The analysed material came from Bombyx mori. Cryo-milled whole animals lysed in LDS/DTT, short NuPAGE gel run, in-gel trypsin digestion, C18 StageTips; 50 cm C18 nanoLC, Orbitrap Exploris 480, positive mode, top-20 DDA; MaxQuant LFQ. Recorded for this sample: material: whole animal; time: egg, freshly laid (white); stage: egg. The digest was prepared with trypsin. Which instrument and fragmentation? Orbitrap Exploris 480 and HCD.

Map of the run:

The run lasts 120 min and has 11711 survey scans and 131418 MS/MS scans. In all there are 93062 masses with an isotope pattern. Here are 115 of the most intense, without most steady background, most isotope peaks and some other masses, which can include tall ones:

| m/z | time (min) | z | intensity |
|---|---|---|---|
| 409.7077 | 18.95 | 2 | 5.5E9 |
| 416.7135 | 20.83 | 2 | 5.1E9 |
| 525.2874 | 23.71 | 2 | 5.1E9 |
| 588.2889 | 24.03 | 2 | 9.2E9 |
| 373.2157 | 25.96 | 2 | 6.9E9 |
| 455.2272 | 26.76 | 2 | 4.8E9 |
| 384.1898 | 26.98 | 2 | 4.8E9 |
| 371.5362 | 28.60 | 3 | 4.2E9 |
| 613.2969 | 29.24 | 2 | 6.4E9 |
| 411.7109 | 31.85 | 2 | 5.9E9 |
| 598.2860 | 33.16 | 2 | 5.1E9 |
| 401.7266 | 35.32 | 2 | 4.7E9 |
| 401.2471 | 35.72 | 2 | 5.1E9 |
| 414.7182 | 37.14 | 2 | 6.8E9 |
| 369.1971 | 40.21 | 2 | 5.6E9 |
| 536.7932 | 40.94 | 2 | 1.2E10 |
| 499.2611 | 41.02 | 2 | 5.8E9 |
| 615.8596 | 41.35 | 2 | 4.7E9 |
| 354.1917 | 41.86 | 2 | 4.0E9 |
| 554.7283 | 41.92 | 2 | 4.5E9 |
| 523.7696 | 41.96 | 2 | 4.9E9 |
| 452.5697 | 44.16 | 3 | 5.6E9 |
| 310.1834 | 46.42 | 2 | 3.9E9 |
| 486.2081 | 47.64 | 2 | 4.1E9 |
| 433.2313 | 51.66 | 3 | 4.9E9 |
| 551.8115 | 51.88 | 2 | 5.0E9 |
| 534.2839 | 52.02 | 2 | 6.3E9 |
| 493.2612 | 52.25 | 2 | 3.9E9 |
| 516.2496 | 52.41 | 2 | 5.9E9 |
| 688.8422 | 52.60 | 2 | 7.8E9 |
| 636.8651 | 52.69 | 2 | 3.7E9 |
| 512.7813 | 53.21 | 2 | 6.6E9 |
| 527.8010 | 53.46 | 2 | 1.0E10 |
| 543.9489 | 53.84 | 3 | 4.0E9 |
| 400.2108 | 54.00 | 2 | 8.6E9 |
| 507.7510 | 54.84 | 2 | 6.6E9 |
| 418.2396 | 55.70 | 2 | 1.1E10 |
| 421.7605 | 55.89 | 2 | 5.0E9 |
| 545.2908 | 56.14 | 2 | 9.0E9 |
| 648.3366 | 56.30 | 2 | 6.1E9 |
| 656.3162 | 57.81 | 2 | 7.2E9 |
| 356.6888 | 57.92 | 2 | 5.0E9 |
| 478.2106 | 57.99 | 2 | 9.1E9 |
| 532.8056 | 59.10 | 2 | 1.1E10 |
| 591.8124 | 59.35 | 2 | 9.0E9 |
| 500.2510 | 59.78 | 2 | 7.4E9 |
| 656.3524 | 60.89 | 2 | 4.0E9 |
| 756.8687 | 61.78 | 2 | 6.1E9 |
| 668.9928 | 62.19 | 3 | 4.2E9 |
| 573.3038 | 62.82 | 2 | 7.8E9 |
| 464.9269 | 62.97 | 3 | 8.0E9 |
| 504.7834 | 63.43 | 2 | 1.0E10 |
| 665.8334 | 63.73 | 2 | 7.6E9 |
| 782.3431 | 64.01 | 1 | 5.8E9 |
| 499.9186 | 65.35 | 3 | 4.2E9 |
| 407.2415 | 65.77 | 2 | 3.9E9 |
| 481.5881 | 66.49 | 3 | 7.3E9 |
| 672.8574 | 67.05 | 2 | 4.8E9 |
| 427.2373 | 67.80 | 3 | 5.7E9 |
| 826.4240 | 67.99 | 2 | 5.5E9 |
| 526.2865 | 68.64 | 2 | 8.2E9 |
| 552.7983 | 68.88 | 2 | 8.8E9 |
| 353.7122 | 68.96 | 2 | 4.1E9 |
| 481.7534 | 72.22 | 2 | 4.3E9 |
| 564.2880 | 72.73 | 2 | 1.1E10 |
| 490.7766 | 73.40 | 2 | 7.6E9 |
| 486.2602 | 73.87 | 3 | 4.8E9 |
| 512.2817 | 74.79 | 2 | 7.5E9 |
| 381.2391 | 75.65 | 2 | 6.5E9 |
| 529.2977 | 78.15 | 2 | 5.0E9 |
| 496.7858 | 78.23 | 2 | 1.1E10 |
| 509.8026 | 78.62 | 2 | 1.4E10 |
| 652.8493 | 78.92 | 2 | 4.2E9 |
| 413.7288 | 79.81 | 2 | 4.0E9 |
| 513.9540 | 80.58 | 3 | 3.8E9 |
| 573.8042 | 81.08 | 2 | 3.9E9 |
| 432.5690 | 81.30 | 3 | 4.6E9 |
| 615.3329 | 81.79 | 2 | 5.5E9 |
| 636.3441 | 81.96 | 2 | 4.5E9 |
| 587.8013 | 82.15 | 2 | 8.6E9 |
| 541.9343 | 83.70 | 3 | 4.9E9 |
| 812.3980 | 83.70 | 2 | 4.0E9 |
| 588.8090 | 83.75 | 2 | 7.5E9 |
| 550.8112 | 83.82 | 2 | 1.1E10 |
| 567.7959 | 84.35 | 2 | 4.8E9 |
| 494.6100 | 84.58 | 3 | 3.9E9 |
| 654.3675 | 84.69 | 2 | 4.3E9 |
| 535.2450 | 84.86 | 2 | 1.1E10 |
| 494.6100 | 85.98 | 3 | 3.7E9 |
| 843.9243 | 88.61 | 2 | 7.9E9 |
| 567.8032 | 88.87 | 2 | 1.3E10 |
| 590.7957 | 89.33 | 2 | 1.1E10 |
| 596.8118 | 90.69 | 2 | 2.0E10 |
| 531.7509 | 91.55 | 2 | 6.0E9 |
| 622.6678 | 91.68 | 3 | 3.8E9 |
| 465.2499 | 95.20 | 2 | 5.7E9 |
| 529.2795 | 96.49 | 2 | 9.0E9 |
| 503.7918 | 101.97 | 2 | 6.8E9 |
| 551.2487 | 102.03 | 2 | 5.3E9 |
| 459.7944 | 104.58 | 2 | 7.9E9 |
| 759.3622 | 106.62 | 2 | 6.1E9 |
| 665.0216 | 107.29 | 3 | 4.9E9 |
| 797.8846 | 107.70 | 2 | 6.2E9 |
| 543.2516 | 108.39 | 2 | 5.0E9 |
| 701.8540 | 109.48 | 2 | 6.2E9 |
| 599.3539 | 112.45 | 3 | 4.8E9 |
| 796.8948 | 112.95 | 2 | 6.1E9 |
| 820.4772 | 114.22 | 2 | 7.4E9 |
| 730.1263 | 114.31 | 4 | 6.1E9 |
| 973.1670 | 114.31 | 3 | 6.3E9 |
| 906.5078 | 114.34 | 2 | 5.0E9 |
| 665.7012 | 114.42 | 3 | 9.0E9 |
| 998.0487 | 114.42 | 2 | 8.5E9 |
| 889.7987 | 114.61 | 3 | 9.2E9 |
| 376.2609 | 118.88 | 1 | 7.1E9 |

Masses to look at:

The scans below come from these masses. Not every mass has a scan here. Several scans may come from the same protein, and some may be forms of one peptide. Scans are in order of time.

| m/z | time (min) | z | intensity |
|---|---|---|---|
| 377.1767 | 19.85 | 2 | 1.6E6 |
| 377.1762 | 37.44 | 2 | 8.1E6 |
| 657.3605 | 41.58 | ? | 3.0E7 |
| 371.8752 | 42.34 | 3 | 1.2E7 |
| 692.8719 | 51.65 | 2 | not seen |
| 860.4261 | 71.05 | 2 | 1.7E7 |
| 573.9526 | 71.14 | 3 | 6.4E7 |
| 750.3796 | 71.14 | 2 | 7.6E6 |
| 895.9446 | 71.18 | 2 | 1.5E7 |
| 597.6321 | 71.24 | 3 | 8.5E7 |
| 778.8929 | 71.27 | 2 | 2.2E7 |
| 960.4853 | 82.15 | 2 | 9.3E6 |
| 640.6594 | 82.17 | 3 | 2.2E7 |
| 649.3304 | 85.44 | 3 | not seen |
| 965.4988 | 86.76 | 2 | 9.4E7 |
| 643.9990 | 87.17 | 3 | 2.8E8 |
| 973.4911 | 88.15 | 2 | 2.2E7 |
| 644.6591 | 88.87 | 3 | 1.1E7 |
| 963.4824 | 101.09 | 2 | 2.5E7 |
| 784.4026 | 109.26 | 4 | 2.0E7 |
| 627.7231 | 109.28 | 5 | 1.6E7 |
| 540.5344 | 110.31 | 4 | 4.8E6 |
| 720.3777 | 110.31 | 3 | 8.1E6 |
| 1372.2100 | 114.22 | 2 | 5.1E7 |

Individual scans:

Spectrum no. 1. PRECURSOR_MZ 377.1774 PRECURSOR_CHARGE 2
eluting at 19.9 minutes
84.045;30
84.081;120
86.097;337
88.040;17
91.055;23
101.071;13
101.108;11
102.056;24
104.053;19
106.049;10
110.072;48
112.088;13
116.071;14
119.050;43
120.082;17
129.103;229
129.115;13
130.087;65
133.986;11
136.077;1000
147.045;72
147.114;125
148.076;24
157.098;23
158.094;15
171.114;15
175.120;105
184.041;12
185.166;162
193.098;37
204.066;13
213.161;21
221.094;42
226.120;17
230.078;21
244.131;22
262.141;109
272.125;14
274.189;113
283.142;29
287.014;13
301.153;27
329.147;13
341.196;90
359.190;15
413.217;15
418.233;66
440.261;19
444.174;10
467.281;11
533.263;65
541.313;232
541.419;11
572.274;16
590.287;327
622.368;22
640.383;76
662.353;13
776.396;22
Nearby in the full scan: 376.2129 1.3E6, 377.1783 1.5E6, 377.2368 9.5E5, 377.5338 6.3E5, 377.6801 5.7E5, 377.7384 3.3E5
Interpreted peaks: 147.114 [y1 +K], 262.141 [y2 +D], 418.233 [y4 +GV], 533.263 [y5 +D], 590.287 [y6 +G], 221.094 [b2 +YG], 129.103 [y1-18], 130.087 [y1-17], 244.131 [y2-18], 572.274 [y6-18], 193.098 [a2], 157.098 [internal-GV], 230.078 [internal-GDG], 272.125 [internal-DGV], 329.147 [internal-GDGV], 84.081 [immonium K-17], 88.040 [immonium D], 101.108 [immonium K], 136.077 [immonium Y]
Top candidate: YGDGVDK, near certain, 99%
Protein: Low molecular mass lipoprotein PBMHP-12 (P09335)

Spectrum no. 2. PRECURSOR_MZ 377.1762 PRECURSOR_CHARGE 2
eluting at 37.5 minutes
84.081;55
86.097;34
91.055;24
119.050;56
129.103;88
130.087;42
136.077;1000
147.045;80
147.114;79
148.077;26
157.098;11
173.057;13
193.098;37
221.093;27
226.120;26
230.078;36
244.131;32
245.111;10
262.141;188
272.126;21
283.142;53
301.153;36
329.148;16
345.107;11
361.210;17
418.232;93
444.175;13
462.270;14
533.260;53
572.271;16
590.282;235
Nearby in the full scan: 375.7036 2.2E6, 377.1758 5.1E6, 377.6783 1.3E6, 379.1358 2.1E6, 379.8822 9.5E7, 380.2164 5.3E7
The same precursor as scan 1, but 18 min later. Recurring here: scan 1's b2, y1, y2, y4, y5 and y6.
Interpreted peaks: 147.114 [y1 +K], 262.141 [y2 +D], 361.210 [y3 +V], 418.232 [y4 +G], 533.260 [y5 +D], 590.282 [y6 +G], 221.093 [b2 +YG], 129.103 [y1-18], 130.087 [y1-17], 244.131 [y2-18], 245.111 [y2-17], 572.271 [y6-18], 193.098 [a2], 157.098 [internal-GV], 173.057 [internal-GD], 230.078 [internal-GDG], 272.126 [internal-DGV], 329.148 [internal-GDGV], 84.081 [immonium K-17], 136.077 [immonium Y]
Top candidate: YGDGVDK, near certain, 99%
Protein: Low molecular mass lipoprotein PBMHP-12 (P09335)

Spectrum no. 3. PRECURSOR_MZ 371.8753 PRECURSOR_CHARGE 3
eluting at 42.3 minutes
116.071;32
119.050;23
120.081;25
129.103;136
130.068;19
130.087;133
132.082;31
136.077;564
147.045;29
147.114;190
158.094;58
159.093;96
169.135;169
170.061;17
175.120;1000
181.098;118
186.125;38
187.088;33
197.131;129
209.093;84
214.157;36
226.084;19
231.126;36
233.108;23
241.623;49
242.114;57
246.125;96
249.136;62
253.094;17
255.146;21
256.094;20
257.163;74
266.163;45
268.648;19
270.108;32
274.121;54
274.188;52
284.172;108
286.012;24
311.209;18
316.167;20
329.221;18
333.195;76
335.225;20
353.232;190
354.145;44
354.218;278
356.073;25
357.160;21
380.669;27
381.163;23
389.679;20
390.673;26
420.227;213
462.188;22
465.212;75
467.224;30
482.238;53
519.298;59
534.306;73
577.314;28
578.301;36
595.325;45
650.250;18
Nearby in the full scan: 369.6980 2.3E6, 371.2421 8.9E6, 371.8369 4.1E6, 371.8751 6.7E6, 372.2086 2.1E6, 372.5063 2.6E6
Interpreted peaks: 147.114 [y1 +K], 333.195 [y2 +W], 420.227 [y3 +S], 519.298 [y4 +V], 266.163 [b2 +KH], 482.238 [b4 +TD], 241.623 [b4^2+], 595.325 [b5 +L], 129.103 [y1-18], 130.087 [y1-17], 316.167 [y2-17], 249.136 [b2-17], 465.212 [b4-17], 233.108 [b4-17^2+], 577.314 [b5-18], 578.301 [b5-17], 354.145 [internal-HTD], 159.093 [immonium W]
Top candidate: KHTDLVSWK, near certain, 99%
Protein: Low molecular mass lipoprotein PBMHP-12 (P09335)

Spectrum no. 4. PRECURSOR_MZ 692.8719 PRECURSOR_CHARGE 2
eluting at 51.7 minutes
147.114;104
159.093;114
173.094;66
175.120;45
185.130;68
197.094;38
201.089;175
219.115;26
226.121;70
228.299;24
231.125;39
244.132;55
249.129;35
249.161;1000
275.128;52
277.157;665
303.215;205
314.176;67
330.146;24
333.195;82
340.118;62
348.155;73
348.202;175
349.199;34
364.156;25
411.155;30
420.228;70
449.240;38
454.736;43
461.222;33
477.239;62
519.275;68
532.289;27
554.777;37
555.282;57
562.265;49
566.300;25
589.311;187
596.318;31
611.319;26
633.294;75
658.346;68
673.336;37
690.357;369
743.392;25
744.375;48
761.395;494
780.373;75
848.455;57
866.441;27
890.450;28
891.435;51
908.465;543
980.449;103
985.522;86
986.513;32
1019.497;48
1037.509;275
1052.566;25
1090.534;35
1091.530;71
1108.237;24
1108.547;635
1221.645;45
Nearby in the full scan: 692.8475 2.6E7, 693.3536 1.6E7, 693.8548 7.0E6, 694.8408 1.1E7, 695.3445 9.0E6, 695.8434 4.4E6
Compared with scan 3, the neutral mass is about 271.13 Da heavier. The peaks in common include scan 3's y1, y2 and y3. Moved by the same mass: that scan's b5 to 866.441 (b8 here).
Interpreted peaks: 147.114 [y1 +K], 333.195 [y2 +W], 420.228 [y3 +S], 848.455 [y7], 985.522 [y8 +H], 866.441 [b8], 519.275 [b5-18], 244.132 [a3], 159.093 [immonium W]
Top candidate: GVDKHTDLVSWK, toss-up, 60%
Protein: Low molecular mass lipoprotein PBMHP-12 (P09335), if the peptide is right

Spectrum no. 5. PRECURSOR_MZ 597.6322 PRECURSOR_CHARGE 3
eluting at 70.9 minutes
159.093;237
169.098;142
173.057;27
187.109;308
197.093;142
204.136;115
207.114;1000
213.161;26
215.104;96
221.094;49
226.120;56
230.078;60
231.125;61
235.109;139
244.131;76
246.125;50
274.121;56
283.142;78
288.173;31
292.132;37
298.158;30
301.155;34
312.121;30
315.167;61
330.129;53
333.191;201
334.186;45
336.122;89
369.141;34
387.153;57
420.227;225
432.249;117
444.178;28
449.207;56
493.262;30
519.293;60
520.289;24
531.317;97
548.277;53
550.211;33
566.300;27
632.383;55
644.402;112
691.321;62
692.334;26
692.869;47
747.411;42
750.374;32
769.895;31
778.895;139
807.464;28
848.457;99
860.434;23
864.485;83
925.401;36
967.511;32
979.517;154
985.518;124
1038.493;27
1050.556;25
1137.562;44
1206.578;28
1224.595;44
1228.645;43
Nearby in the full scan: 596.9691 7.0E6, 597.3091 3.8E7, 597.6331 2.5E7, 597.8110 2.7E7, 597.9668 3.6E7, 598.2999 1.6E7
Relative to scan 3, the neutral mass is about 677.27 Da heavier. Shared peaks include scan 3's y2, y3 and y4.
Interpreted peaks: 333.191 [y2 +WK], 420.227 [y3 +S], 519.293 [y4 +V], 632.383 [y5 +L], 747.411 [y6 +D], 848.457 [y7 +T], 985.518 [y8 +H], 493.262 [y8^2+], 1228.645 [y10 +DK], 692.869 [y12^2+ +GV], 778.895 [y14^2+ +GD], 860.434 [y15^2+ +Y], 235.109 [b2 +AY], 292.132 [b3 +G], 967.511 [y8-18], 769.895 [y14-18^2+], 274.121 [b3-18], 207.114 [a2], 169.098 [internal-VS-18], 173.057 [internal-GD], 187.109 [internal-VS], 213.161 [internal-LV], 215.104 [internal-VD], 221.094 [internal-YG], 230.078 [internal-GDG], 244.131 [internal-DK], 336.122 [internal-YGD], 387.153 [internal-DGVD], 159.093 [immonium W]
Top candidate: AYGDGVDKHTDLVSWK, near certain, 99%
Protein: Low molecular mass lipoprotein PBMHP-12 (P09335)

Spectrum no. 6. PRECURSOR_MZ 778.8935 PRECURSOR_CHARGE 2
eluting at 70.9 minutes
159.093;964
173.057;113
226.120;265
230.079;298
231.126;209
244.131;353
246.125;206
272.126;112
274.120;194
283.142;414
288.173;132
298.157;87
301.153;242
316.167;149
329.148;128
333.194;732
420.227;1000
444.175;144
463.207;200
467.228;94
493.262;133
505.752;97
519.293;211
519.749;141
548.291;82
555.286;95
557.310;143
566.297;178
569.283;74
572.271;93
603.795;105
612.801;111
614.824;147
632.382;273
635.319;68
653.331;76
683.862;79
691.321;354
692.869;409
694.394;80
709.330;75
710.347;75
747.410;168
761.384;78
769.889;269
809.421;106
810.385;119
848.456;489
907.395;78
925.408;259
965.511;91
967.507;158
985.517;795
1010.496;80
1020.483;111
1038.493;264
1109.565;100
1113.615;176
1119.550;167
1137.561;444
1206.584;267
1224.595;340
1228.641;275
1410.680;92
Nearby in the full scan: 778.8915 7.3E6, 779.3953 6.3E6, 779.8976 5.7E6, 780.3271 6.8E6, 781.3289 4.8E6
Compared with scan 5, this peptide measures about 234.10 Da lighter. The two peak together, so the shorter may have broken off the longer in the ion source. The peaks in common include scan 5's y4, y5, y6, y7, y8, y8^2+, y10 and y12^2+.
Interpreted peaks: 333.194 [y2 +WK], 420.227 [y3 +S], 519.293 [y4 +V], 632.382 [y5 +L], 747.410 [y6 +D], 848.456 [y7 +T], 985.517 [y8 +H], 493.262 [y8^2+], 1113.615 [y9 +K], 557.310 [y9^2+], 1228.641 [y10 +D], 614.824 [y10^2+], 692.869 [y12^2+ +GV], 173.057 [b2 +GD], 230.079 [b3 +G], 329.148 [b4 +V], 444.175 [b5 +D], 572.271 [b6 +K], 709.330 [b7 +H], 810.385 [b8 +T], 925.408 [b9 +D], 463.207 [b9^2+], 1038.493 [b10 +L], 519.749 [b10^2+], 1137.561 [b11 +V], 569.283 [b11^2+], 1224.595 [b12 +S], 612.801 [b12^2+], 1410.680 [b13 +W], 316.167 [y2-17], 967.507 [y8-18], 683.862 [y12-18^2+], 691.321 [b7-18], 907.395 [b9-18], 1020.483 [b10-18], 1119.550 [b11-18], 1206.584 [b12-18], 603.795 [b12-18^2+], 301.153 [a4], 1010.496 [a10], 1109.565 [a11], 769.889 [prec-18^2+], 244.131 [internal-DK], 246.125 [internal-SW-28], 272.126 [internal-DGV], 274.120 [internal-SW], 467.228 [internal-HTDL], 159.093 [immonium W]
Top candidate: GDGVDKHTDLVSWK, near certain, 99%
Protein: Low molecular mass lipoprotein PBMHP-12 (P09335)

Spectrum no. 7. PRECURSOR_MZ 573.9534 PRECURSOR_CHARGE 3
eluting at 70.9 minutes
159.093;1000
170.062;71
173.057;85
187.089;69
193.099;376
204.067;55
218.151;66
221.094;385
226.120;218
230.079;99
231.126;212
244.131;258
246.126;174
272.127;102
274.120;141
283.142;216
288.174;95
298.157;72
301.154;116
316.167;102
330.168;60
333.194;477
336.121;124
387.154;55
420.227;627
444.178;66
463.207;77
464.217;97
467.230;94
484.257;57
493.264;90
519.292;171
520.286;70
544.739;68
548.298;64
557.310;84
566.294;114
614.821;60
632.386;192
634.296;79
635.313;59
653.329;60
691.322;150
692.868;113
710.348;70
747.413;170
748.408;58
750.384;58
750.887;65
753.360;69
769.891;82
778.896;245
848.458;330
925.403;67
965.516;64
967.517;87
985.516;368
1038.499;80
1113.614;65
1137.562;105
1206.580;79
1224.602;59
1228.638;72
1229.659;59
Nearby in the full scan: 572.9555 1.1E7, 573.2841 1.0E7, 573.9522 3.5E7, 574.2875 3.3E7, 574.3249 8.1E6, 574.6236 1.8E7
Against scan 5, the neutral mass is about 71.04 Da lighter. Shared peaks include scan 5's y5, y6, y7, y8, y8^2+, y10, y12^2+ and y14^2+. Moved by the same mass: that scan's b3 to 221.094 (b2 here).
Interpreted peaks: 333.194 [y2 +WK], 420.227 [y3 +S], 519.292 [y4 +V], 632.386 [y5 +L], 747.413 [y6 +D], 848.458 [y7 +T], 985.516 [y8 +H], 493.264 [y8^2+], 1113.614 [y9 +K], 557.310 [y9^2+], 1228.638 [y10 +D], 614.821 [y10^2+], 692.868 [y12^2+ +GV], 750.384 [y13^2+ +D], 778.896 [y14^2+ +G], 221.094 [b2 +YG], 336.121 [b3 +D], 544.739 [b10^2+], 316.167 [y2-17], 484.257 [y8-18^2+], 769.891 [y14-18^2+], 193.099 [a2], 173.057 [internal-GD], 230.079 [internal-GDG], 244.131 [internal-DK], 246.126 [internal-SW-28], 272.127 [internal-DGV], 274.120 [internal-SW], 330.168 [internal-TDL], 387.154 [internal-DGVD], 467.230 [internal-HTDL], 159.093 [immonium W], 750.887 [y13^2+ isotope]
Top candidate: YGDGVDKHTDLVSWK, near certain, 99%
Protein: Low molecular mass lipoprotein PBMHP-12 (P09335)

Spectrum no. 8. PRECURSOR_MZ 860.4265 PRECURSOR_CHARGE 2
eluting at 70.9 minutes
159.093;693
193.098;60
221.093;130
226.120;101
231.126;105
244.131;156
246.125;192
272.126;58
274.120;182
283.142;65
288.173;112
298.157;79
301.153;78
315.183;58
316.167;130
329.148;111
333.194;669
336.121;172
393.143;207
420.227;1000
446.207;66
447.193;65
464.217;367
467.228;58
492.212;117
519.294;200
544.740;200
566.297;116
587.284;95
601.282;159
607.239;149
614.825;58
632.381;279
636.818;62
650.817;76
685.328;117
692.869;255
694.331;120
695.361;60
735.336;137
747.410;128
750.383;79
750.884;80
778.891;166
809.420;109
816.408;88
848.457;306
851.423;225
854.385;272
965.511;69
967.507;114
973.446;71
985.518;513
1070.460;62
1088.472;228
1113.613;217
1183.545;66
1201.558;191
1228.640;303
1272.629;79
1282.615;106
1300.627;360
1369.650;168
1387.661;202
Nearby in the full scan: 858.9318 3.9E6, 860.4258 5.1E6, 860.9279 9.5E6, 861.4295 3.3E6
Same neutral mass as scan 7, in a different charge state and at about the same time. Recurring here: that scan's y7, y8, y9, y10, y10^2+, y12^2+, y13^2+ and y14^2+.
Interpreted peaks: 333.194 [y2 +WK], 420.227 [y3 +S], 519.294 [y4 +V], 632.381 [y5 +L], 747.410 [y6 +D], 848.457 [y7 +T], 985.518 [y8 +H], 1113.613 [y9 +K], 1228.640 [y10 +D], 614.825 [y10^2+], 692.869 [y12^2+ +GV], 750.383 [y13^2+ +D], 778.891 [y14^2+ +G], 221.093 [b2 +YG], 336.121 [b3 +D], 393.143 [b4 +G], 492.212 [b5 +V], 607.239 [b6 +D], 735.336 [b7 +K], 973.446 [b9 +HT], 1088.472 [b10 +D], 544.740 [b10^2+], 1201.558 [b11 +L], 601.282 [b11^2+], 1300.627 [b12 +V], 650.817 [b12^2+], 1387.661 [b13 +S], 694.331 [b13^2+], 315.183 [y2-18], 316.167 [y2-17], 967.507 [y8-18], 854.385 [b8-18], 1070.460 [b10-18], 1183.545 [b11-18], 1282.615 [b12-18], 1369.650 [b13-18], 685.328 [b13-18^2+], 193.098 [a2], 464.217 [a5], 1272.629 [a12], 851.423 [prec-18^2+], 244.131 [internal-DK], 246.125 [internal-SW-28], 272.126 [internal-DGV], 274.120 [internal-SW], 329.148 [internal-GDGV], 467.228 [internal-HTDL], 159.093 [immonium W], 750.884 [y13^2+ isotope]
Top candidate: YGDGVDKHTDLVSWK, near certain, 99%
Protein: Low molecular mass lipoprotein PBMHP-12 (P09335)

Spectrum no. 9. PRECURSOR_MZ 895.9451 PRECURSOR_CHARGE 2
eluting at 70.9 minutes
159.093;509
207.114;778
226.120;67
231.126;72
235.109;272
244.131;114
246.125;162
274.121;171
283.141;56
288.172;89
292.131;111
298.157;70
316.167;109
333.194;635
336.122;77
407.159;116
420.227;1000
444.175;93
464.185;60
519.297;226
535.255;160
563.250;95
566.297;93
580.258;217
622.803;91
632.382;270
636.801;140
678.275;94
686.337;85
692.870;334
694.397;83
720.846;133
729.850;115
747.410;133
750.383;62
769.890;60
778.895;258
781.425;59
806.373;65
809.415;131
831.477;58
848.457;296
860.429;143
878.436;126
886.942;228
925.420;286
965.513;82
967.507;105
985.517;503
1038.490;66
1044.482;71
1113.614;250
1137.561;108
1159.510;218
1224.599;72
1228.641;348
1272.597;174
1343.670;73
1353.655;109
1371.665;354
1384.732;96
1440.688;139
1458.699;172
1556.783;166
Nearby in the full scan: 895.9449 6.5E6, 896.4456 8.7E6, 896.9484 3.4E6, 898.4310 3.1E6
The same neutral mass as scan 5, at another charge and at about the same time. Shared peaks include scan 5's y5, y6, y7, y8, y10, y12^2+, y14^2+ and y15^2+.
Interpreted peaks: 333.194 [y2 +WK], 420.227 [y3 +S], 519.297 [y4 +V], 632.382 [y5 +L], 747.410 [y6 +D], 848.457 [y7 +T], 985.517 [y8 +H], 1113.614 [y9 +K], 1228.641 [y10 +D], 1384.732 [y12 +GV], 692.870 [y12^2+], 750.383 [y13^2+ +D], 1556.783 [y14 +G], 778.895 [y14^2+], 860.429 [y15^2+ +Y], 235.109 [b2 +AY], 292.131 [b3 +G], 407.159 [b4 +D], 464.185 [b5 +G], 563.250 [b6 +V], 678.275 [b7 +D], 806.373 [b8 +K], 1044.482 [b10 +HT], 1159.510 [b11 +D], 580.258 [b11^2+], 1272.597 [b12 +L], 636.801 [b12^2+], 1371.665 [b13 +V], 686.337 [b13^2+], 1458.699 [b14 +S], 729.850 [b14^2+], 316.167 [y2-17], 967.507 [y8-18], 769.890 [y14-18^2+], 274.121 [b3-18], 925.420 [b9-18], 1353.655 [b13-18], 1440.688 [b14-18], 720.846 [b14-18^2+], 207.114 [a2], 535.255 [a6], 1343.670 [a13], 886.942 [prec-18^2+], 244.131 [internal-DK], 336.122 [internal-YGD], 159.093 [immonium W]
Top candidate: AYGDGVDKHTDLVSWK, near certain, 99%
Protein: Low molecular mass lipoprotein PBMHP-12 (P09335)

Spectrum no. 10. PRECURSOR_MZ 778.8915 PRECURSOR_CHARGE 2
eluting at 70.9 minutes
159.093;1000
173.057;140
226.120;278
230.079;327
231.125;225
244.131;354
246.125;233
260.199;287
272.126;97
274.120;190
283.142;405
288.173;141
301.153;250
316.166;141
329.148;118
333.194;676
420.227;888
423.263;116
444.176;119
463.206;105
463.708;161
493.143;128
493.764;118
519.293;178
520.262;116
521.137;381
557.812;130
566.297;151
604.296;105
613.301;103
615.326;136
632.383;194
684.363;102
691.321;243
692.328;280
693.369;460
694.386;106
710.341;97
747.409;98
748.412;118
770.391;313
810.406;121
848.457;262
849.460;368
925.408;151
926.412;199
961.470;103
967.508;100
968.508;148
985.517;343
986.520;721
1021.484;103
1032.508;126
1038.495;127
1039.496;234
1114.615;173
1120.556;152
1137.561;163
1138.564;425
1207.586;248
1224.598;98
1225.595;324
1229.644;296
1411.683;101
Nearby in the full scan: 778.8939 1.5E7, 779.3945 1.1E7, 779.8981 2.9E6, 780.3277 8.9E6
The same precursor as scan 6 and at about the same time. Recurring here: scan 6's b12, y2, y3, y4, y5, y6, y7 and y8.
Interpreted peaks: 333.194 [y2 +WK], 420.227 [y3 +S], 519.293 [y4 +V], 632.383 [y5 +L], 747.409 [y6 +D], 848.457 [y7 +T], 985.517 [y8 +H], 173.057 [b2 +GD], 230.079 [b3 +G], 329.148 [b4 +V], 444.176 [b5 +D], 925.408 [b9], 463.206 [b9^2+], 1038.495 [b10 +L], 1137.561 [b11 +V], 1224.598 [b12 +S], 316.166 [y2-17], 967.508 [y8-18], 691.321 [b7-18], 301.153 [a4], 272.126 [internal-DGV], 159.093 [immonium W]
Top candidate: GDGVDKHTDLVSWK, near certain, 99%
Protein: Low molecular mass lipoprotein PBMHP-12 (P09335)

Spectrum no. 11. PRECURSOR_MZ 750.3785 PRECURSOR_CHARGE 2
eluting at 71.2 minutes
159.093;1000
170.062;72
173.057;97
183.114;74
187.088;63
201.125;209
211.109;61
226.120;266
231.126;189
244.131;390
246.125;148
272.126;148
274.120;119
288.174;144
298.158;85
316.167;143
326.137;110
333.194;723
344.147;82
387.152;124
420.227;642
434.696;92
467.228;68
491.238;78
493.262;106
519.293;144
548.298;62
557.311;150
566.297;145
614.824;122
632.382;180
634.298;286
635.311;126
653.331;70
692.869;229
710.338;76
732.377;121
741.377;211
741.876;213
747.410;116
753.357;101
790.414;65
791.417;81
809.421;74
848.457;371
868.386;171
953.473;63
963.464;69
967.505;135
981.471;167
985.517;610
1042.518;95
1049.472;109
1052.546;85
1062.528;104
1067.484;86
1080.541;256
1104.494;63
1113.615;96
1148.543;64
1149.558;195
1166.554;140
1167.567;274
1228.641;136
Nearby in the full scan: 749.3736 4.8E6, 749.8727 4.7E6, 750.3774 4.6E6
Compared with scan 10, the neutral mass is about 57.03 Da lighter. Shared peaks include that scan's y2, y3, y4, y5, y6, y7 and y8. Moved by the same mass, divided by the ion's charge: that scan's b3 to 173.057 (b2 here), b4 to 272.126 (b3 here), b5 to 387.152 (b4 here), b9 to 868.386 (b8 here), b9^2+ to 434.696 (b8^2+ here).
Interpreted peaks: 333.194 [y2 +WK], 420.227 [y3 +S], 519.293 [y4 +V], 632.382 [y5 +L], 747.410 [y6 +D], 848.457 [y7 +T], 985.517 [y8 +H], 493.262 [y8^2+], 1113.615 [y9 +K], 557.311 [y9^2+], 1228.641 [y10 +D], 614.824 [y10^2+], 692.869 [y12^2+ +GV], 173.057 [b2 +DG], 272.126 [b3 +V], 387.152 [b4 +D], 753.357 [b7 +KHT], 868.386 [b8 +D], 434.696 [b8^2+], 981.471 [b9 +L], 491.238 [b9^2+], 1080.541 [b10 +V], 1167.567 [b11 +S], 316.167 [y2-17], 967.505 [y8-18], 634.298 [b6-18], 963.464 [b9-18], 1062.528 [b10-18], 1149.558 [b11-18], 244.131 [a3], 953.473 [a9], 1052.546 [a10], 741.377 [prec-18^2+], 741.876 [prec-17^2+], 246.125 [internal-SW-28], 274.120 [internal-SW], 467.228 [internal-HTDL], 159.093 [immonium W]
Top candidate: DGVDKHTDLVSWK, near certain, 99%
Protein: Low molecular mass lipoprotein PBMHP-12 (P09335)

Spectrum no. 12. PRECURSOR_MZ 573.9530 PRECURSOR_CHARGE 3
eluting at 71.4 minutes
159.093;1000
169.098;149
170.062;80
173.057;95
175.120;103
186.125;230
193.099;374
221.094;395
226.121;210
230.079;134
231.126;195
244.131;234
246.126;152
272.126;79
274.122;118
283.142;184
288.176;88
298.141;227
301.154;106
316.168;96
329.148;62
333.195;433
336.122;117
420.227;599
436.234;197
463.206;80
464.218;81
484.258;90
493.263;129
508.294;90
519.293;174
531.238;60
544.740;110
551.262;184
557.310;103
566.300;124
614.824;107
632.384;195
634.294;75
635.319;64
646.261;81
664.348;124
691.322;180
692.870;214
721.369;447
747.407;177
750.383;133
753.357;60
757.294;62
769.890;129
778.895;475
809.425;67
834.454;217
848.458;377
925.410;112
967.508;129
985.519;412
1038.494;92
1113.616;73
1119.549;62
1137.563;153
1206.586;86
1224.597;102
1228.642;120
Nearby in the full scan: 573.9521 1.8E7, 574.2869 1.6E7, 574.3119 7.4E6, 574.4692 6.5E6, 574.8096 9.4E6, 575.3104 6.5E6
Same precursor as scan 7. Shared peaks include that scan's y8^2+, y9, y9^2+, y10, y10^2+, y12^2+, y13^2+ and y14^2+.
Interpreted peaks: 333.195 [y2 +WK], 420.227 [y3 +S], 519.293 [y4 +V], 632.384 [y5 +L], 747.407 [y6 +D], 848.458 [y7 +T], 985.519 [y8 +H], 493.263 [y8^2+], 1113.616 [y9 +K], 557.310 [y9^2+], 1228.642 [y10 +D], 614.824 [y10^2+], 692.870 [y12^2+ +GV], 750.383 [y13^2+ +D], 778.895 [y14^2+ +G], 221.094 [b2 +YG], 336.122 [b3 +D], 544.740 [b10^2+], 316.168 [y2-17], 967.508 [y8-18], 484.258 [y8-18^2+], 769.890 [y14-18^2+], 193.099 [a2], 173.057 [internal-GD], 230.079 [internal-GDG], 244.131 [internal-DK], 246.126 [internal-SW-28], 272.126 [internal-DGV], 274.122 [internal-SW], 329.148 [internal-GDGV], 159.093 [immonium W]
Top candidate: YGDGVDKHTDLVSWK, near certain, 99%
Protein: Low molecular mass lipoprotein PBMHP-12 (P09335)

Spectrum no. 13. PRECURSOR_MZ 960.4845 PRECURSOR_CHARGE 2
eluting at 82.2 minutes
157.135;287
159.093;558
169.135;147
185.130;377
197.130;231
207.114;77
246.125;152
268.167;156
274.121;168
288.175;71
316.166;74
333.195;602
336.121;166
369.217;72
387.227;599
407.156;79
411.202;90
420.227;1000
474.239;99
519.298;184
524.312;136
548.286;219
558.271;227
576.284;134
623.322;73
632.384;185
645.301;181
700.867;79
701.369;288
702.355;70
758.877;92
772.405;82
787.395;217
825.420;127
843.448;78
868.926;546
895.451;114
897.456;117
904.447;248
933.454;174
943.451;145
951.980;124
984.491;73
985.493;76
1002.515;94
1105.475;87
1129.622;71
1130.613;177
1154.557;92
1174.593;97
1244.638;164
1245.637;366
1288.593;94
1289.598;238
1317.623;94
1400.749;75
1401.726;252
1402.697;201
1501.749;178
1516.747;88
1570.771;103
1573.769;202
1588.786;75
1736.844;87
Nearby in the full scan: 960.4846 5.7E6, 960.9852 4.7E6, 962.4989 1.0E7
Relative to scan 9, the neutral mass is about 129.08 Da heavier. Recurring here: that scan's y2, y3, y4 and y5. Moved by the same mass: that scan's b11 to 1288.593 (b12 here).
Interpreted peaks: 333.195 [y2 +WK], 420.227 [y3 +S], 519.298 [y4 +V], 632.384 [y5 +L], 1129.622 [y9], 1244.638 [y10 +D], 700.867 [y12^2+ +GV], 185.130 [b2 +IA], 1288.593 [b12], 316.166 [y2-17], 984.491 [y8-17], 157.135 [a2], 951.980 [prec-17^2+], 336.121 [internal-YGD], 159.093 [immonium W], 985.493 [y8-17 isotope]
Top candidate: IAYGDGVDKH[+15.9949]TDLVSWK, likely, 70%
Protein: Low molecular mass lipoprotein PBMHP-12 (P09335), if the peptide is right

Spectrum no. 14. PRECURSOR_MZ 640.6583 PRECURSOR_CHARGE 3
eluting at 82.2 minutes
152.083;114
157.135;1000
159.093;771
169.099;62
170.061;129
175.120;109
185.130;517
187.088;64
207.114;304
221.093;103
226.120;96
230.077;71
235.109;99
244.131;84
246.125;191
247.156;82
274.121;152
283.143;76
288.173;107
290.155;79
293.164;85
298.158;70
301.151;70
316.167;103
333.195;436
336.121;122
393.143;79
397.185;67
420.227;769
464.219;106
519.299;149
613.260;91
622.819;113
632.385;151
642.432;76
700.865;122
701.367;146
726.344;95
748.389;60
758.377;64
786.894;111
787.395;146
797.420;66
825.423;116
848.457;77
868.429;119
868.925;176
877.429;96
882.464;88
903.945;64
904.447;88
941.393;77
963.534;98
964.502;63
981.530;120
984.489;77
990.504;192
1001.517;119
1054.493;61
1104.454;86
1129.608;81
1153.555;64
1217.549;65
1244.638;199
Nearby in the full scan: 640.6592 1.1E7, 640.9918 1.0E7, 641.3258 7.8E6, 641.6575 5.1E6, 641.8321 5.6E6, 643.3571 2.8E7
Against scan 9, the neutral mass is about 129.08 Da heavier. The peaks in common include that scan's y2, y3, y4, y5 and y7.
Interpreted peaks: 333.195 [y2 +WK], 420.227 [y3 +S], 519.299 [y4 +V], 632.385 [y5 +L], 848.457 [y7 +TD], 1001.517 [y8 +H[+15.9949]], 1129.608 [y9 +K], 1244.638 [y10 +D], 622.819 [y10^2+], 700.865 [y12^2+ +GV], 758.377 [y13^2+ +D], 786.894 [y14^2+ +G], 868.429 [y15^2+ +Y], 903.945 [y16^2+ +A], 185.130 [b2 +IA], 316.167 [y2-17], 984.489 [y8-17], 1054.493 [b10-18], 157.135 [a2], 207.114 [internal-AY-28], 221.093 [internal-YG], 230.077 [internal-GDG], 235.109 [internal-AY], 244.131 [internal-DK], 246.125 [internal-SW-28], 274.121 [internal-SW], 336.121 [internal-YGD], 393.143 [internal-YGDG], 397.185 [internal-DKH[+15.9949]], 159.093 [immonium W], 701.367 [y12^2+ isotope], 787.395 [y14^2+ isotope], 868.925 [y15^2+ isotope], 904.447 [y16^2+ isotope]
Top candidate: IAYGDGVDKH[+15.9949]TDLVSWK, very likely, 90%
Protein: Low molecular mass lipoprotein PBMHP-12 (P09335)

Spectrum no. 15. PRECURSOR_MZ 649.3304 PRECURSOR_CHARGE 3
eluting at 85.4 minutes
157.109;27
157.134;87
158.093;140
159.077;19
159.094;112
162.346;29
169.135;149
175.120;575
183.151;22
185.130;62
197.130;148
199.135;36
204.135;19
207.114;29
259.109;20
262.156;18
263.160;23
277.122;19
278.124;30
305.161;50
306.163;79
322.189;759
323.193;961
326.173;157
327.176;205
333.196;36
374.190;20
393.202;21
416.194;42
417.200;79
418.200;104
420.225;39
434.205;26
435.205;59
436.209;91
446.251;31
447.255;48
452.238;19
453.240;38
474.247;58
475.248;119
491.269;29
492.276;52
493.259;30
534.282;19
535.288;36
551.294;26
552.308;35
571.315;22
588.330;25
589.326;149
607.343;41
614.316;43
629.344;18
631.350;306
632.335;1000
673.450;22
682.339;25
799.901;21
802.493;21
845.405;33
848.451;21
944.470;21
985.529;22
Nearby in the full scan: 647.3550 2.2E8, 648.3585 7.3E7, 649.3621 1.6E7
Interpreted peaks: 333.196 [y2 +WK], 420.225 [y3 +S], 848.451 [y7], 985.529 [y8 +H], 493.259 [y8^2+], 799.901 [y14^2+], 185.130 [b2 +IA], 157.134 [a2], 159.094 [immonium W]
Top candidate: IAYGDGVDK[+42.0106]HTDLVSWK, long shot, 35%
Protein: Low molecular mass lipoprotein PBMHP-12 (P09335), if the peptide is right

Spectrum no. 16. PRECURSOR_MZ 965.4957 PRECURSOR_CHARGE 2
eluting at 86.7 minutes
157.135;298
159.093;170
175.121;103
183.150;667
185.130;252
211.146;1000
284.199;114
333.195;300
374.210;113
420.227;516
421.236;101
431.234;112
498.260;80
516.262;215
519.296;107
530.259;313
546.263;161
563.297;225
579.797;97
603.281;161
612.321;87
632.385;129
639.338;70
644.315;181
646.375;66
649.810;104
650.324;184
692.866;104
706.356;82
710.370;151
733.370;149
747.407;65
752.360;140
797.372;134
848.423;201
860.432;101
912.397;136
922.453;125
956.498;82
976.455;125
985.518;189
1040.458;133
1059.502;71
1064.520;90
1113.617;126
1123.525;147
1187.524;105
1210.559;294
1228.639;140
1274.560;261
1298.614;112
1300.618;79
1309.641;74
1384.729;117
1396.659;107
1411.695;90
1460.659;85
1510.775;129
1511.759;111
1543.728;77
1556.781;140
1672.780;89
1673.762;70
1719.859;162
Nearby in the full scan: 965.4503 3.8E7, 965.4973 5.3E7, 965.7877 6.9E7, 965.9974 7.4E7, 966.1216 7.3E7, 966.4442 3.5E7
Relative to scan 14, the neutral mass is about 10.02 Da heavier. Shared peaks include scan 14's y2, y3, y4 and y5.
Interpreted peaks: 333.195 [y2 +WK], 420.227 [y3 +S], 519.296 [y4 +V], 632.385 [y5 +L], 747.407 [y6 +D], 985.518 [y8 +HT], 1113.617 [y9 +K], 1228.639 [y10 +D], 1384.729 [y12 +GV], 692.866 [y12^2+], 1556.781 [y14 +GD], 1719.859 [y15 +Y], 860.432 [y15^2+], 211.146 [b2 +[+26.0157]-IA], 374.210 [b3 +Y], 431.234 [b4 +G], 546.263 [b5 +D], 603.281 [b6 +G], 1298.614 [b12], 649.810 [b12^2+], 1411.695 [b13 +L], 706.356 [b13^2+], 1510.775 [b14 +V], 1064.520 [b10-18], 183.150 [a2], 956.498 [prec-18^2+], 159.093 [immonium W]
Top candidate: [+26.0157]-IAYGDGVDKHTDLVSWK, likely, 80%
Protein: Low molecular mass lipoprotein PBMHP-12 (P09335), if the peptide is right

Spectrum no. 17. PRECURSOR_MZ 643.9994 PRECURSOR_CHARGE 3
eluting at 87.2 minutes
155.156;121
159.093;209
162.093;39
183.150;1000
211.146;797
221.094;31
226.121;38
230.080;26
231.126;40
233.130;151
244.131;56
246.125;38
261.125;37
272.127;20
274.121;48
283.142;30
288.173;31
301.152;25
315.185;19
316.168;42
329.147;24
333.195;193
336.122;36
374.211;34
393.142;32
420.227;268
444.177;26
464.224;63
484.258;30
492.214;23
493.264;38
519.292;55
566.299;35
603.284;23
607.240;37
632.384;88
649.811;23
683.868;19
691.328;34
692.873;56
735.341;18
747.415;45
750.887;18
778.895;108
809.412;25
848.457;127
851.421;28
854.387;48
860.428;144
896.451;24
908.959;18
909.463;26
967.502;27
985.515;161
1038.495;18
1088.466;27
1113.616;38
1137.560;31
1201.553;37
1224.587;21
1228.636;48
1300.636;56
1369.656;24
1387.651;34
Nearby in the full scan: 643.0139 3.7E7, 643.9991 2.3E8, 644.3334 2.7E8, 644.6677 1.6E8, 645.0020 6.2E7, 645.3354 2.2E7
Relative to scan 14, the neutral mass is about 10.02 Da heavier. Shared peaks include that scan's y2, y3, y4, y5 and y7.
Interpreted peaks: 333.195 [y2 +WK], 420.227 [y3 +S], 519.292 [y4 +V], 632.384 [y5 +L], 747.415 [y6 +D], 848.457 [y7 +T], 985.515 [y8 +H], 493.264 [y8^2+], 1113.616 [y9 +K], 1228.636 [y10 +D], 692.873 [y12^2+ +GV], 778.895 [y14^2+ +GD], 860.428 [y15^2+ +Y], 211.146 [b2 +[+26.0157]-IA], 374.211 [b3 +Y], 603.284 [b6 +GDG], 649.811 [b12^2+], 315.185 [y2-18], 316.168 [y2-17], 967.502 [y8-18], 484.258 [y8-18^2+], 683.868 [y12-18^2+], 851.421 [y15-18^2+], 183.150 [a2], 221.094 [internal-YG], 230.080 [internal-GDG], 244.131 [internal-DK], 246.125 [internal-SW-28], 272.127 [internal-DGV], 274.121 [internal-SW], 329.147 [internal-GDGV], 336.122 [internal-YGD], 393.142 [internal-YGDG], 159.093 [immonium W]
Top candidate: [+26.0157]-IAYGDGVDKHTDLVSWK, likely, 75%
Protein: Low molecular mass lipoprotein PBMHP-12 (P09335), if the peptide is right

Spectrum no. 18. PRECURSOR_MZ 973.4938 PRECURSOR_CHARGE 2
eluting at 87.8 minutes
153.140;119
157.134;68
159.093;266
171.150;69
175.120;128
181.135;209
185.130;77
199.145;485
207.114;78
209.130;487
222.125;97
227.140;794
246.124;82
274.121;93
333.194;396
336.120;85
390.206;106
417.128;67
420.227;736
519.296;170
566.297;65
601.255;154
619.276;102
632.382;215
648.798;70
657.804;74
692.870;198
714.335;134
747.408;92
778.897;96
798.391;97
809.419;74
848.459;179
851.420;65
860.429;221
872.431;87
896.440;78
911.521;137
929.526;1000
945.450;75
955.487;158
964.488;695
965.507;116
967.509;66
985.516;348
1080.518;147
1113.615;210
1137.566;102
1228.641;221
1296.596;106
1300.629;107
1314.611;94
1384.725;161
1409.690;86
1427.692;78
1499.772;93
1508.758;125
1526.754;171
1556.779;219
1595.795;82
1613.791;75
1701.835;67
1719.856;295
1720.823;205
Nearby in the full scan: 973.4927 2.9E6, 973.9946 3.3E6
Relative to scan 14, the neutral mass is about 26.02 Da heavier. Recurring here: that scan's y2, y3, y4, y5 and y7.
Interpreted peaks: 333.194 [y2 +WK], 420.227 [y3 +S], 519.296 [y4 +V], 632.382 [y5 +L], 747.408 [y6 +D], 848.459 [y7 +T], 985.516 [y8 +H], 1113.615 [y9 +K], 1228.641 [y10 +D], 1384.725 [y12 +GV], 692.870 [y12^2+], 1499.772 [y13 +D], 1556.779 [y14 +G], 778.897 [y14^2+], 1719.856 [y15 +Y], 860.429 [y15^2+], 227.140 [b2 +[+42.0106]-IA], 390.206 [b3 +Y], 619.276 [b6 +GDG], 1314.611 [b12], 657.804 [b12^2+], 1427.692 [b13 +L], 1526.754 [b14 +V], 1613.791 [b15 +S], 967.509 [y8-18], 1701.835 [y15-18], 851.420 [y15-18^2+], 209.130 [b2-18], 1080.518 [b10-18], 1296.596 [b12-18], 648.798 [b12-18^2+], 1409.690 [b13-18], 1508.758 [b14-18], 1595.795 [b15-18], 798.391 [b15-18^2+], 199.145 [a2], 964.488 [prec-18^2+], 246.124 [internal-SW-28], 274.121 [internal-SW], 336.120 [internal-YGD], 159.093 [immonium W]
Top candidate: [+42.0106]-IAYGDGVDKHTDLVSWK, toss-up, 55%
Protein: Low molecular mass lipoprotein PBMHP-12 (P09335), if the peptide is right

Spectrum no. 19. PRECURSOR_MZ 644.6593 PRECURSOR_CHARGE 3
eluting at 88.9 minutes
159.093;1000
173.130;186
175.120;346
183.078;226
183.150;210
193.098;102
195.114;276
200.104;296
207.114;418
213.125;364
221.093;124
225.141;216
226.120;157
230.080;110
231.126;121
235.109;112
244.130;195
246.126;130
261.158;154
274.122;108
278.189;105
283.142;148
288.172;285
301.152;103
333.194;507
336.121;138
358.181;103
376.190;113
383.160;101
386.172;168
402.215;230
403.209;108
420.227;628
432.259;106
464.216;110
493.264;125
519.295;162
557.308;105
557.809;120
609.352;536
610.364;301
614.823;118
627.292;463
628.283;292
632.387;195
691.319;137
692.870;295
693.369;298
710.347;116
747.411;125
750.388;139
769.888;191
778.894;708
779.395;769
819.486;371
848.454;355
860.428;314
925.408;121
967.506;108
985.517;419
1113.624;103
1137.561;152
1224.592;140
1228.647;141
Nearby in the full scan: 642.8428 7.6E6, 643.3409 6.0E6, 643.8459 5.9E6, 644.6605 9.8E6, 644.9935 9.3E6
Relative to scan 14, this peptide measures about 12.00 Da heavier. Recurring here: scan 14's y2, y3, y4, y5 and y7.
Interpreted peaks: 333.194 [y2 +WK], 420.227 [y3 +S], 519.295 [y4 +V], 632.387 [y5 +L], 747.411 [y6 +D], 848.454 [y7 +T], 985.517 [y8 +H], 493.264 [y8^2+], 1113.624 [y9 +K], 557.308 [y9^2+], 1228.647 [y10 +D], 614.823 [y10^2+], 692.870 [y12^2+ +GV], 750.388 [y13^2+ +D], 778.894 [y14^2+ +G], 860.428 [y15^2+ +Y], 213.125 [b2 +[+27.9949]-IA], 376.190 [b3 +Y], 402.215 [y3-18], 967.506 [y8-18], 769.888 [y14-18^2+], 195.114 [b2-18], 358.181 [b3-18], 193.098 [internal-YG-28], 207.114 [internal-AY-28], 221.093 [internal-YG], 230.080 [internal-GDG], 235.109 [internal-AY], 244.130 [internal-DK], 246.126 [internal-SW-28], 274.122 [internal-SW], 336.121 [internal-YGD], 159.093 [immonium W], 557.809 [y9^2+ isotope], 693.369 [y12^2+ isotope], 779.395 [y14^2+ isotope]
Top candidate: [+27.9949]-IAYGDGVDKHTDLVSWK, likely, 75%
Protein: Low molecular mass lipoprotein PBMHP-12 (P09335), if the peptide is right

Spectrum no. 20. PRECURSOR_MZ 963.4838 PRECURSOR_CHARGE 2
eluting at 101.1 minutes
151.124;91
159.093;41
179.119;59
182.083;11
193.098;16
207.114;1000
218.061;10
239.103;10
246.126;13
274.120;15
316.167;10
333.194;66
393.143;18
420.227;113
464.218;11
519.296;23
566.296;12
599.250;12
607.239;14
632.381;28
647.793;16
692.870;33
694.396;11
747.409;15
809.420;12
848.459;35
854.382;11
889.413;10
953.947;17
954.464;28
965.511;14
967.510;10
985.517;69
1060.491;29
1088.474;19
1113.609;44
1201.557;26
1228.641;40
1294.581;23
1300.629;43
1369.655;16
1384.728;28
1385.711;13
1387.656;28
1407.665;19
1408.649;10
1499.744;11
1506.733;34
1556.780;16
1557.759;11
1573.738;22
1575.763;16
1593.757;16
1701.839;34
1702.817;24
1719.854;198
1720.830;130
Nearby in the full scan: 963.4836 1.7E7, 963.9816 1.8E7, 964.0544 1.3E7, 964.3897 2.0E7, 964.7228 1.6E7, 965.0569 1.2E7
Interpreted peaks: none made
Top candidate: unassigned

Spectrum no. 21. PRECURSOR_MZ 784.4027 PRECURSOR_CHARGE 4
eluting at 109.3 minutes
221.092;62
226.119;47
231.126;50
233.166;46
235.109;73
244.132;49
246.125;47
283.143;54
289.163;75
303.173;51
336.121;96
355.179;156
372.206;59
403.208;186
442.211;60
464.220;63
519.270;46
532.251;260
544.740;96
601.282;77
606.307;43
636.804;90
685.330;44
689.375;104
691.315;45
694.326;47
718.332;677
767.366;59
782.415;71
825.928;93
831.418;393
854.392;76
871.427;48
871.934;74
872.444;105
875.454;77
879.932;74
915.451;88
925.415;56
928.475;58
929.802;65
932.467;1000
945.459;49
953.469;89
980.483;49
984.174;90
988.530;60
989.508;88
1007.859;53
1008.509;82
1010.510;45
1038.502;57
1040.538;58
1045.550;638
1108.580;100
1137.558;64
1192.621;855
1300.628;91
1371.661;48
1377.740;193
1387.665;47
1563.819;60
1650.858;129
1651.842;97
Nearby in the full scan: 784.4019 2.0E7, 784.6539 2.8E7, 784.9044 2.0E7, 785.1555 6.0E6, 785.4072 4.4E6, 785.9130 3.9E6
Interpreted peaks: 289.163 [y2 +NR], 403.208 [y3 +N], 532.251 [y4 +E], 718.332 [y5 +W], 831.418 [y6 +L], 932.467 [y7 +T], 1045.550 [y8 +I], 1192.621 [y9 +F], 1377.740 [y10 +K[+57.0215]], 689.375 [y10^2+], 1563.819 [y11 +W], 782.415 [y11^2+], 1650.858 [y12 +S], 825.928 [y12^2+], 875.454 [y13^2+ +V], 989.508 [y15^2+ +DL], 1108.580 [y17^2+ +HT], 929.802 [y23^3+], 984.174 [y24^3+ +Y], 636.804 [b12^2+], 915.451 [y7-17], 1038.502 [b10-18], 221.092 [internal-YG], 235.109 [internal-AY], 244.132 [internal-DK], 336.121 [internal-YGD], 372.206 [internal-WK[+57.0215]], 606.307 [internal-SWK[+57.0215]F]
Top candidate: IAYGDGVDKHTDLVSWK[+57.0215]FITLWENNR, very likely, 90%
Protein: Low molecular mass lipoprotein PBMHP-12 (P09335)

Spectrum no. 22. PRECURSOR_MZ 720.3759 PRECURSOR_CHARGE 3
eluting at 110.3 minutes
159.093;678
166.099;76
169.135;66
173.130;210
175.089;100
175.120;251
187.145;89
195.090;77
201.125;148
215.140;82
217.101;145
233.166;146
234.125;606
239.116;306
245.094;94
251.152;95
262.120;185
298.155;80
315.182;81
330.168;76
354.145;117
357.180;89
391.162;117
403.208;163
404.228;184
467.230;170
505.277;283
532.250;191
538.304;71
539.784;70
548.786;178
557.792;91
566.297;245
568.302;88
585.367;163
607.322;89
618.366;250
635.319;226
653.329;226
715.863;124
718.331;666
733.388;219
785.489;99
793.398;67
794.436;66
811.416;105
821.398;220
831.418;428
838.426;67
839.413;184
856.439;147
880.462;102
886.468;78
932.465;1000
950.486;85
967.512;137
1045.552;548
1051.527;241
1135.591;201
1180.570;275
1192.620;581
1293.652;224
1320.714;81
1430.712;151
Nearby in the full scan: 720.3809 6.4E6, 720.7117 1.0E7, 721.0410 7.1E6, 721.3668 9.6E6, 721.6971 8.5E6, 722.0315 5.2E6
Compared with scan 21, the neutral mass is about 975.48 Da lighter. Shared peaks include scan 21's y3, y4, y5, y6, y7, y8 and y9.
Interpreted peaks: 175.120 [y1 +R], 403.208 [y3 +NN], 532.250 [y4 +E], 718.331 [y5 +W], 831.418 [y6 +L], 932.465 [y7 +T], 1045.552 [y8 +I], 1192.620 [y9 +F], 1320.714 [y10 +K], 239.116 [b2 +HT], 354.145 [b3 +D], 467.230 [b4 +L], 566.297 [b5 +V], 653.329 [b6 +S], 839.413 [b7 +W], 967.512 [b8 +K], 557.792 [b9^2+ +F], 635.319 [b6-18], 821.398 [b7-18], 950.486 [b8-17], 548.786 [b9-18^2+], 538.304 [a5], 811.416 [a7], 187.145 [internal-IT-28], 215.140 [internal-IT], 315.182 [internal-WK], 330.168 [internal-TDL], 159.093 [immonium W]
Top candidate: HTDLVSWKFITLWENNR, near certain, 99%
Protein: Low molecular mass lipoprotein PBMHP-12 (P09335)
Probably mixed in: NFELNIHLEGNFDLTGATR/3 at m/z 721.03, with 262.120 [b2], 391.162 [b3], 404.228 [y4], 505.277 [y5], 618.366 [y6], 733.388 [y7], 880.462 [y8], 1051.527 [y10], 1180.570 [y11], 1293.652 [y12], 1430.712 [y13]

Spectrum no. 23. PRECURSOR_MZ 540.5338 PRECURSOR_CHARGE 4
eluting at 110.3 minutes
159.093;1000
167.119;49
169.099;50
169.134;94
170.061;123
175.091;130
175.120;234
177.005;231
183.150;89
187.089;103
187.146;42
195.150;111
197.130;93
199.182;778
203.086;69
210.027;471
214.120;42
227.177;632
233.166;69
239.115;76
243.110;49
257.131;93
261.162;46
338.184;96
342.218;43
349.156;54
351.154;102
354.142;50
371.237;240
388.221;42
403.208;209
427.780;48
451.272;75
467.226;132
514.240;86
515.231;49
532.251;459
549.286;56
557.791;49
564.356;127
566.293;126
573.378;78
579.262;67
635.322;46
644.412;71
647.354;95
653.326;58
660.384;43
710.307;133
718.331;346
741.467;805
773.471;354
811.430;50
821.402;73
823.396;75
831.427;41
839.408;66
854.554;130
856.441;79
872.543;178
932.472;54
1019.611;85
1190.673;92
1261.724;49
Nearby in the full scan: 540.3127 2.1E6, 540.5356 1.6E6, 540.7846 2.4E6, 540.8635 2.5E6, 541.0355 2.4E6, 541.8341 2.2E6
Same neutral mass as scan 22, in a different charge state and at about the same time. Recurring here: scan 22's b6, b7, b9^2+, y1, y3, y4, y5 and y7.
Interpreted peaks: 175.120 [y1 +R], 403.208 [y3 +NN], 532.251 [y4 +E], 718.331 [y5 +W], 932.472 [y7 +TL], 239.115 [b2 +HT], 354.142 [b3 +D], 467.226 [b4 +L], 566.293 [b5 +V], 653.326 [b6 +S], 839.408 [b7 +W], 557.791 [b9^2+ +KF], 514.240 [y4-18], 351.154 [y5-17^2+], 635.322 [b6-18], 821.402 [b7-18], 549.286 [internal-SWKF], 159.093 [immonium W]
Top candidate: HTDLVSWKFITLWENNR, near certain, 99%
Protein: Low molecular mass lipoprotein PBMHP-12 (P09335)

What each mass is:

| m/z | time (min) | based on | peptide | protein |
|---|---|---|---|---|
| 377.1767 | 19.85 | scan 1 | YGDGVDK | Low molecular mass lipoprotein PBMHP-12 (P09335) |
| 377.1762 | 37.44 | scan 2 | YGDGVDK | Low molecular mass lipoprotein PBMHP-12 (P09335) |
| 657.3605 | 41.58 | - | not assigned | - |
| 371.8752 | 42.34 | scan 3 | KHTDLVSWK | Low molecular mass lipoprotein PBMHP-12 (P09335) |
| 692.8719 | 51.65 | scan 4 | GVDKHTDLVSWK (uncertain) | Low molecular mass lipoprotein PBMHP-12 (P09335), if the peptide is right |
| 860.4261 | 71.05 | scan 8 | YGDGVDKHTDLVSWK | Low molecular mass lipoprotein PBMHP-12 (P09335) |
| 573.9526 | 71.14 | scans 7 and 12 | YGDGVDKHTDLVSWK | Low molecular mass lipoprotein PBMHP-12 (P09335) |
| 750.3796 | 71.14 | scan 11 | DGVDKHTDLVSWK | Low molecular mass lipoprotein PBMHP-12 (P09335) |
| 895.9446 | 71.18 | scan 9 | AYGDGVDKHTDLVSWK | Low molecular mass lipoprotein PBMHP-12 (P09335) |
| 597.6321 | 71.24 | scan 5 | AYGDGVDKHTDLVSWK | Low molecular mass lipoprotein PBMHP-12 (P09335) |
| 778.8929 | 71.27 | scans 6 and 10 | GDGVDKHTDLVSWK | Low molecular mass lipoprotein PBMHP-12 (P09335) |
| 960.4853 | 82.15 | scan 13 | IAYGDGVDKH[+15.9949]TDLVSWK (uncertain) | Low molecular mass lipoprotein PBMHP-12 (P09335), if the peptide is right |
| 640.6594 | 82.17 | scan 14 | IAYGDGVDKH[+15.9949]TDLVSWK | Low molecular mass lipoprotein PBMHP-12 (P09335) |
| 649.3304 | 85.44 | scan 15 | IAYGDGVDK[+42.0106]HTDLVSWK (only a guess) | Low molecular mass lipoprotein PBMHP-12 (P09335), if the peptide is right |
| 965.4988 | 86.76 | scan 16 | [+26.0157]-IAYGDGVDKHTDLVSWK (uncertain) | Low molecular mass lipoprotein PBMHP-12 (P09335), if the peptide is right |
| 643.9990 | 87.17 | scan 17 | [+26.0157]-IAYGDGVDKHTDLVSWK (uncertain) | Low molecular mass lipoprotein PBMHP-12 (P09335), if the peptide is right |
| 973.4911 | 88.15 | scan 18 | [+42.0106]-IAYGDGVDKHTDLVSWK (uncertain) | Low molecular mass lipoprotein PBMHP-12 (P09335), if the peptide is right |
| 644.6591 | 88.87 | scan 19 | [+27.9949]-IAYGDGVDKHTDLVSWK (uncertain) | Low molecular mass lipoprotein PBMHP-12 (P09335), if the peptide is right |
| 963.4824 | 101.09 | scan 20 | not assigned | - |
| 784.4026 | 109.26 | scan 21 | IAYGDGVDKHTDLVSWK[+57.0215]FITLWENNR | Low molecular mass lipoprotein PBMHP-12 (P09335) |
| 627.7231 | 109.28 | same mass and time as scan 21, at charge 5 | IAYGDGVDKHTDLVSWK[+57.0215]FITLWENNR | Low molecular mass lipoprotein PBMHP-12 (P09335) |
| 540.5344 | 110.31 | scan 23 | HTDLVSWKFITLWENNR | Low molecular mass lipoprotein PBMHP-12 (P09335) |
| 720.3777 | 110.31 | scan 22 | HTDLVSWKFITLWENNR | Low molecular mass lipoprotein PBMHP-12 (P09335) |
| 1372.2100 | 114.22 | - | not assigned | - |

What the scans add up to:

- Scans 1, 2, 3, 5, 6, 7, 8, 9, 10, 11, 12, 14, 21, 22 and 23: 9 peptides of Low molecular mass lipoprotein PBMHP-12 (P09335). These scans cover residues 137-162 of its 264 residues. Scans 4, 13, 15, 16, 17, 18 and 19 may belong here too.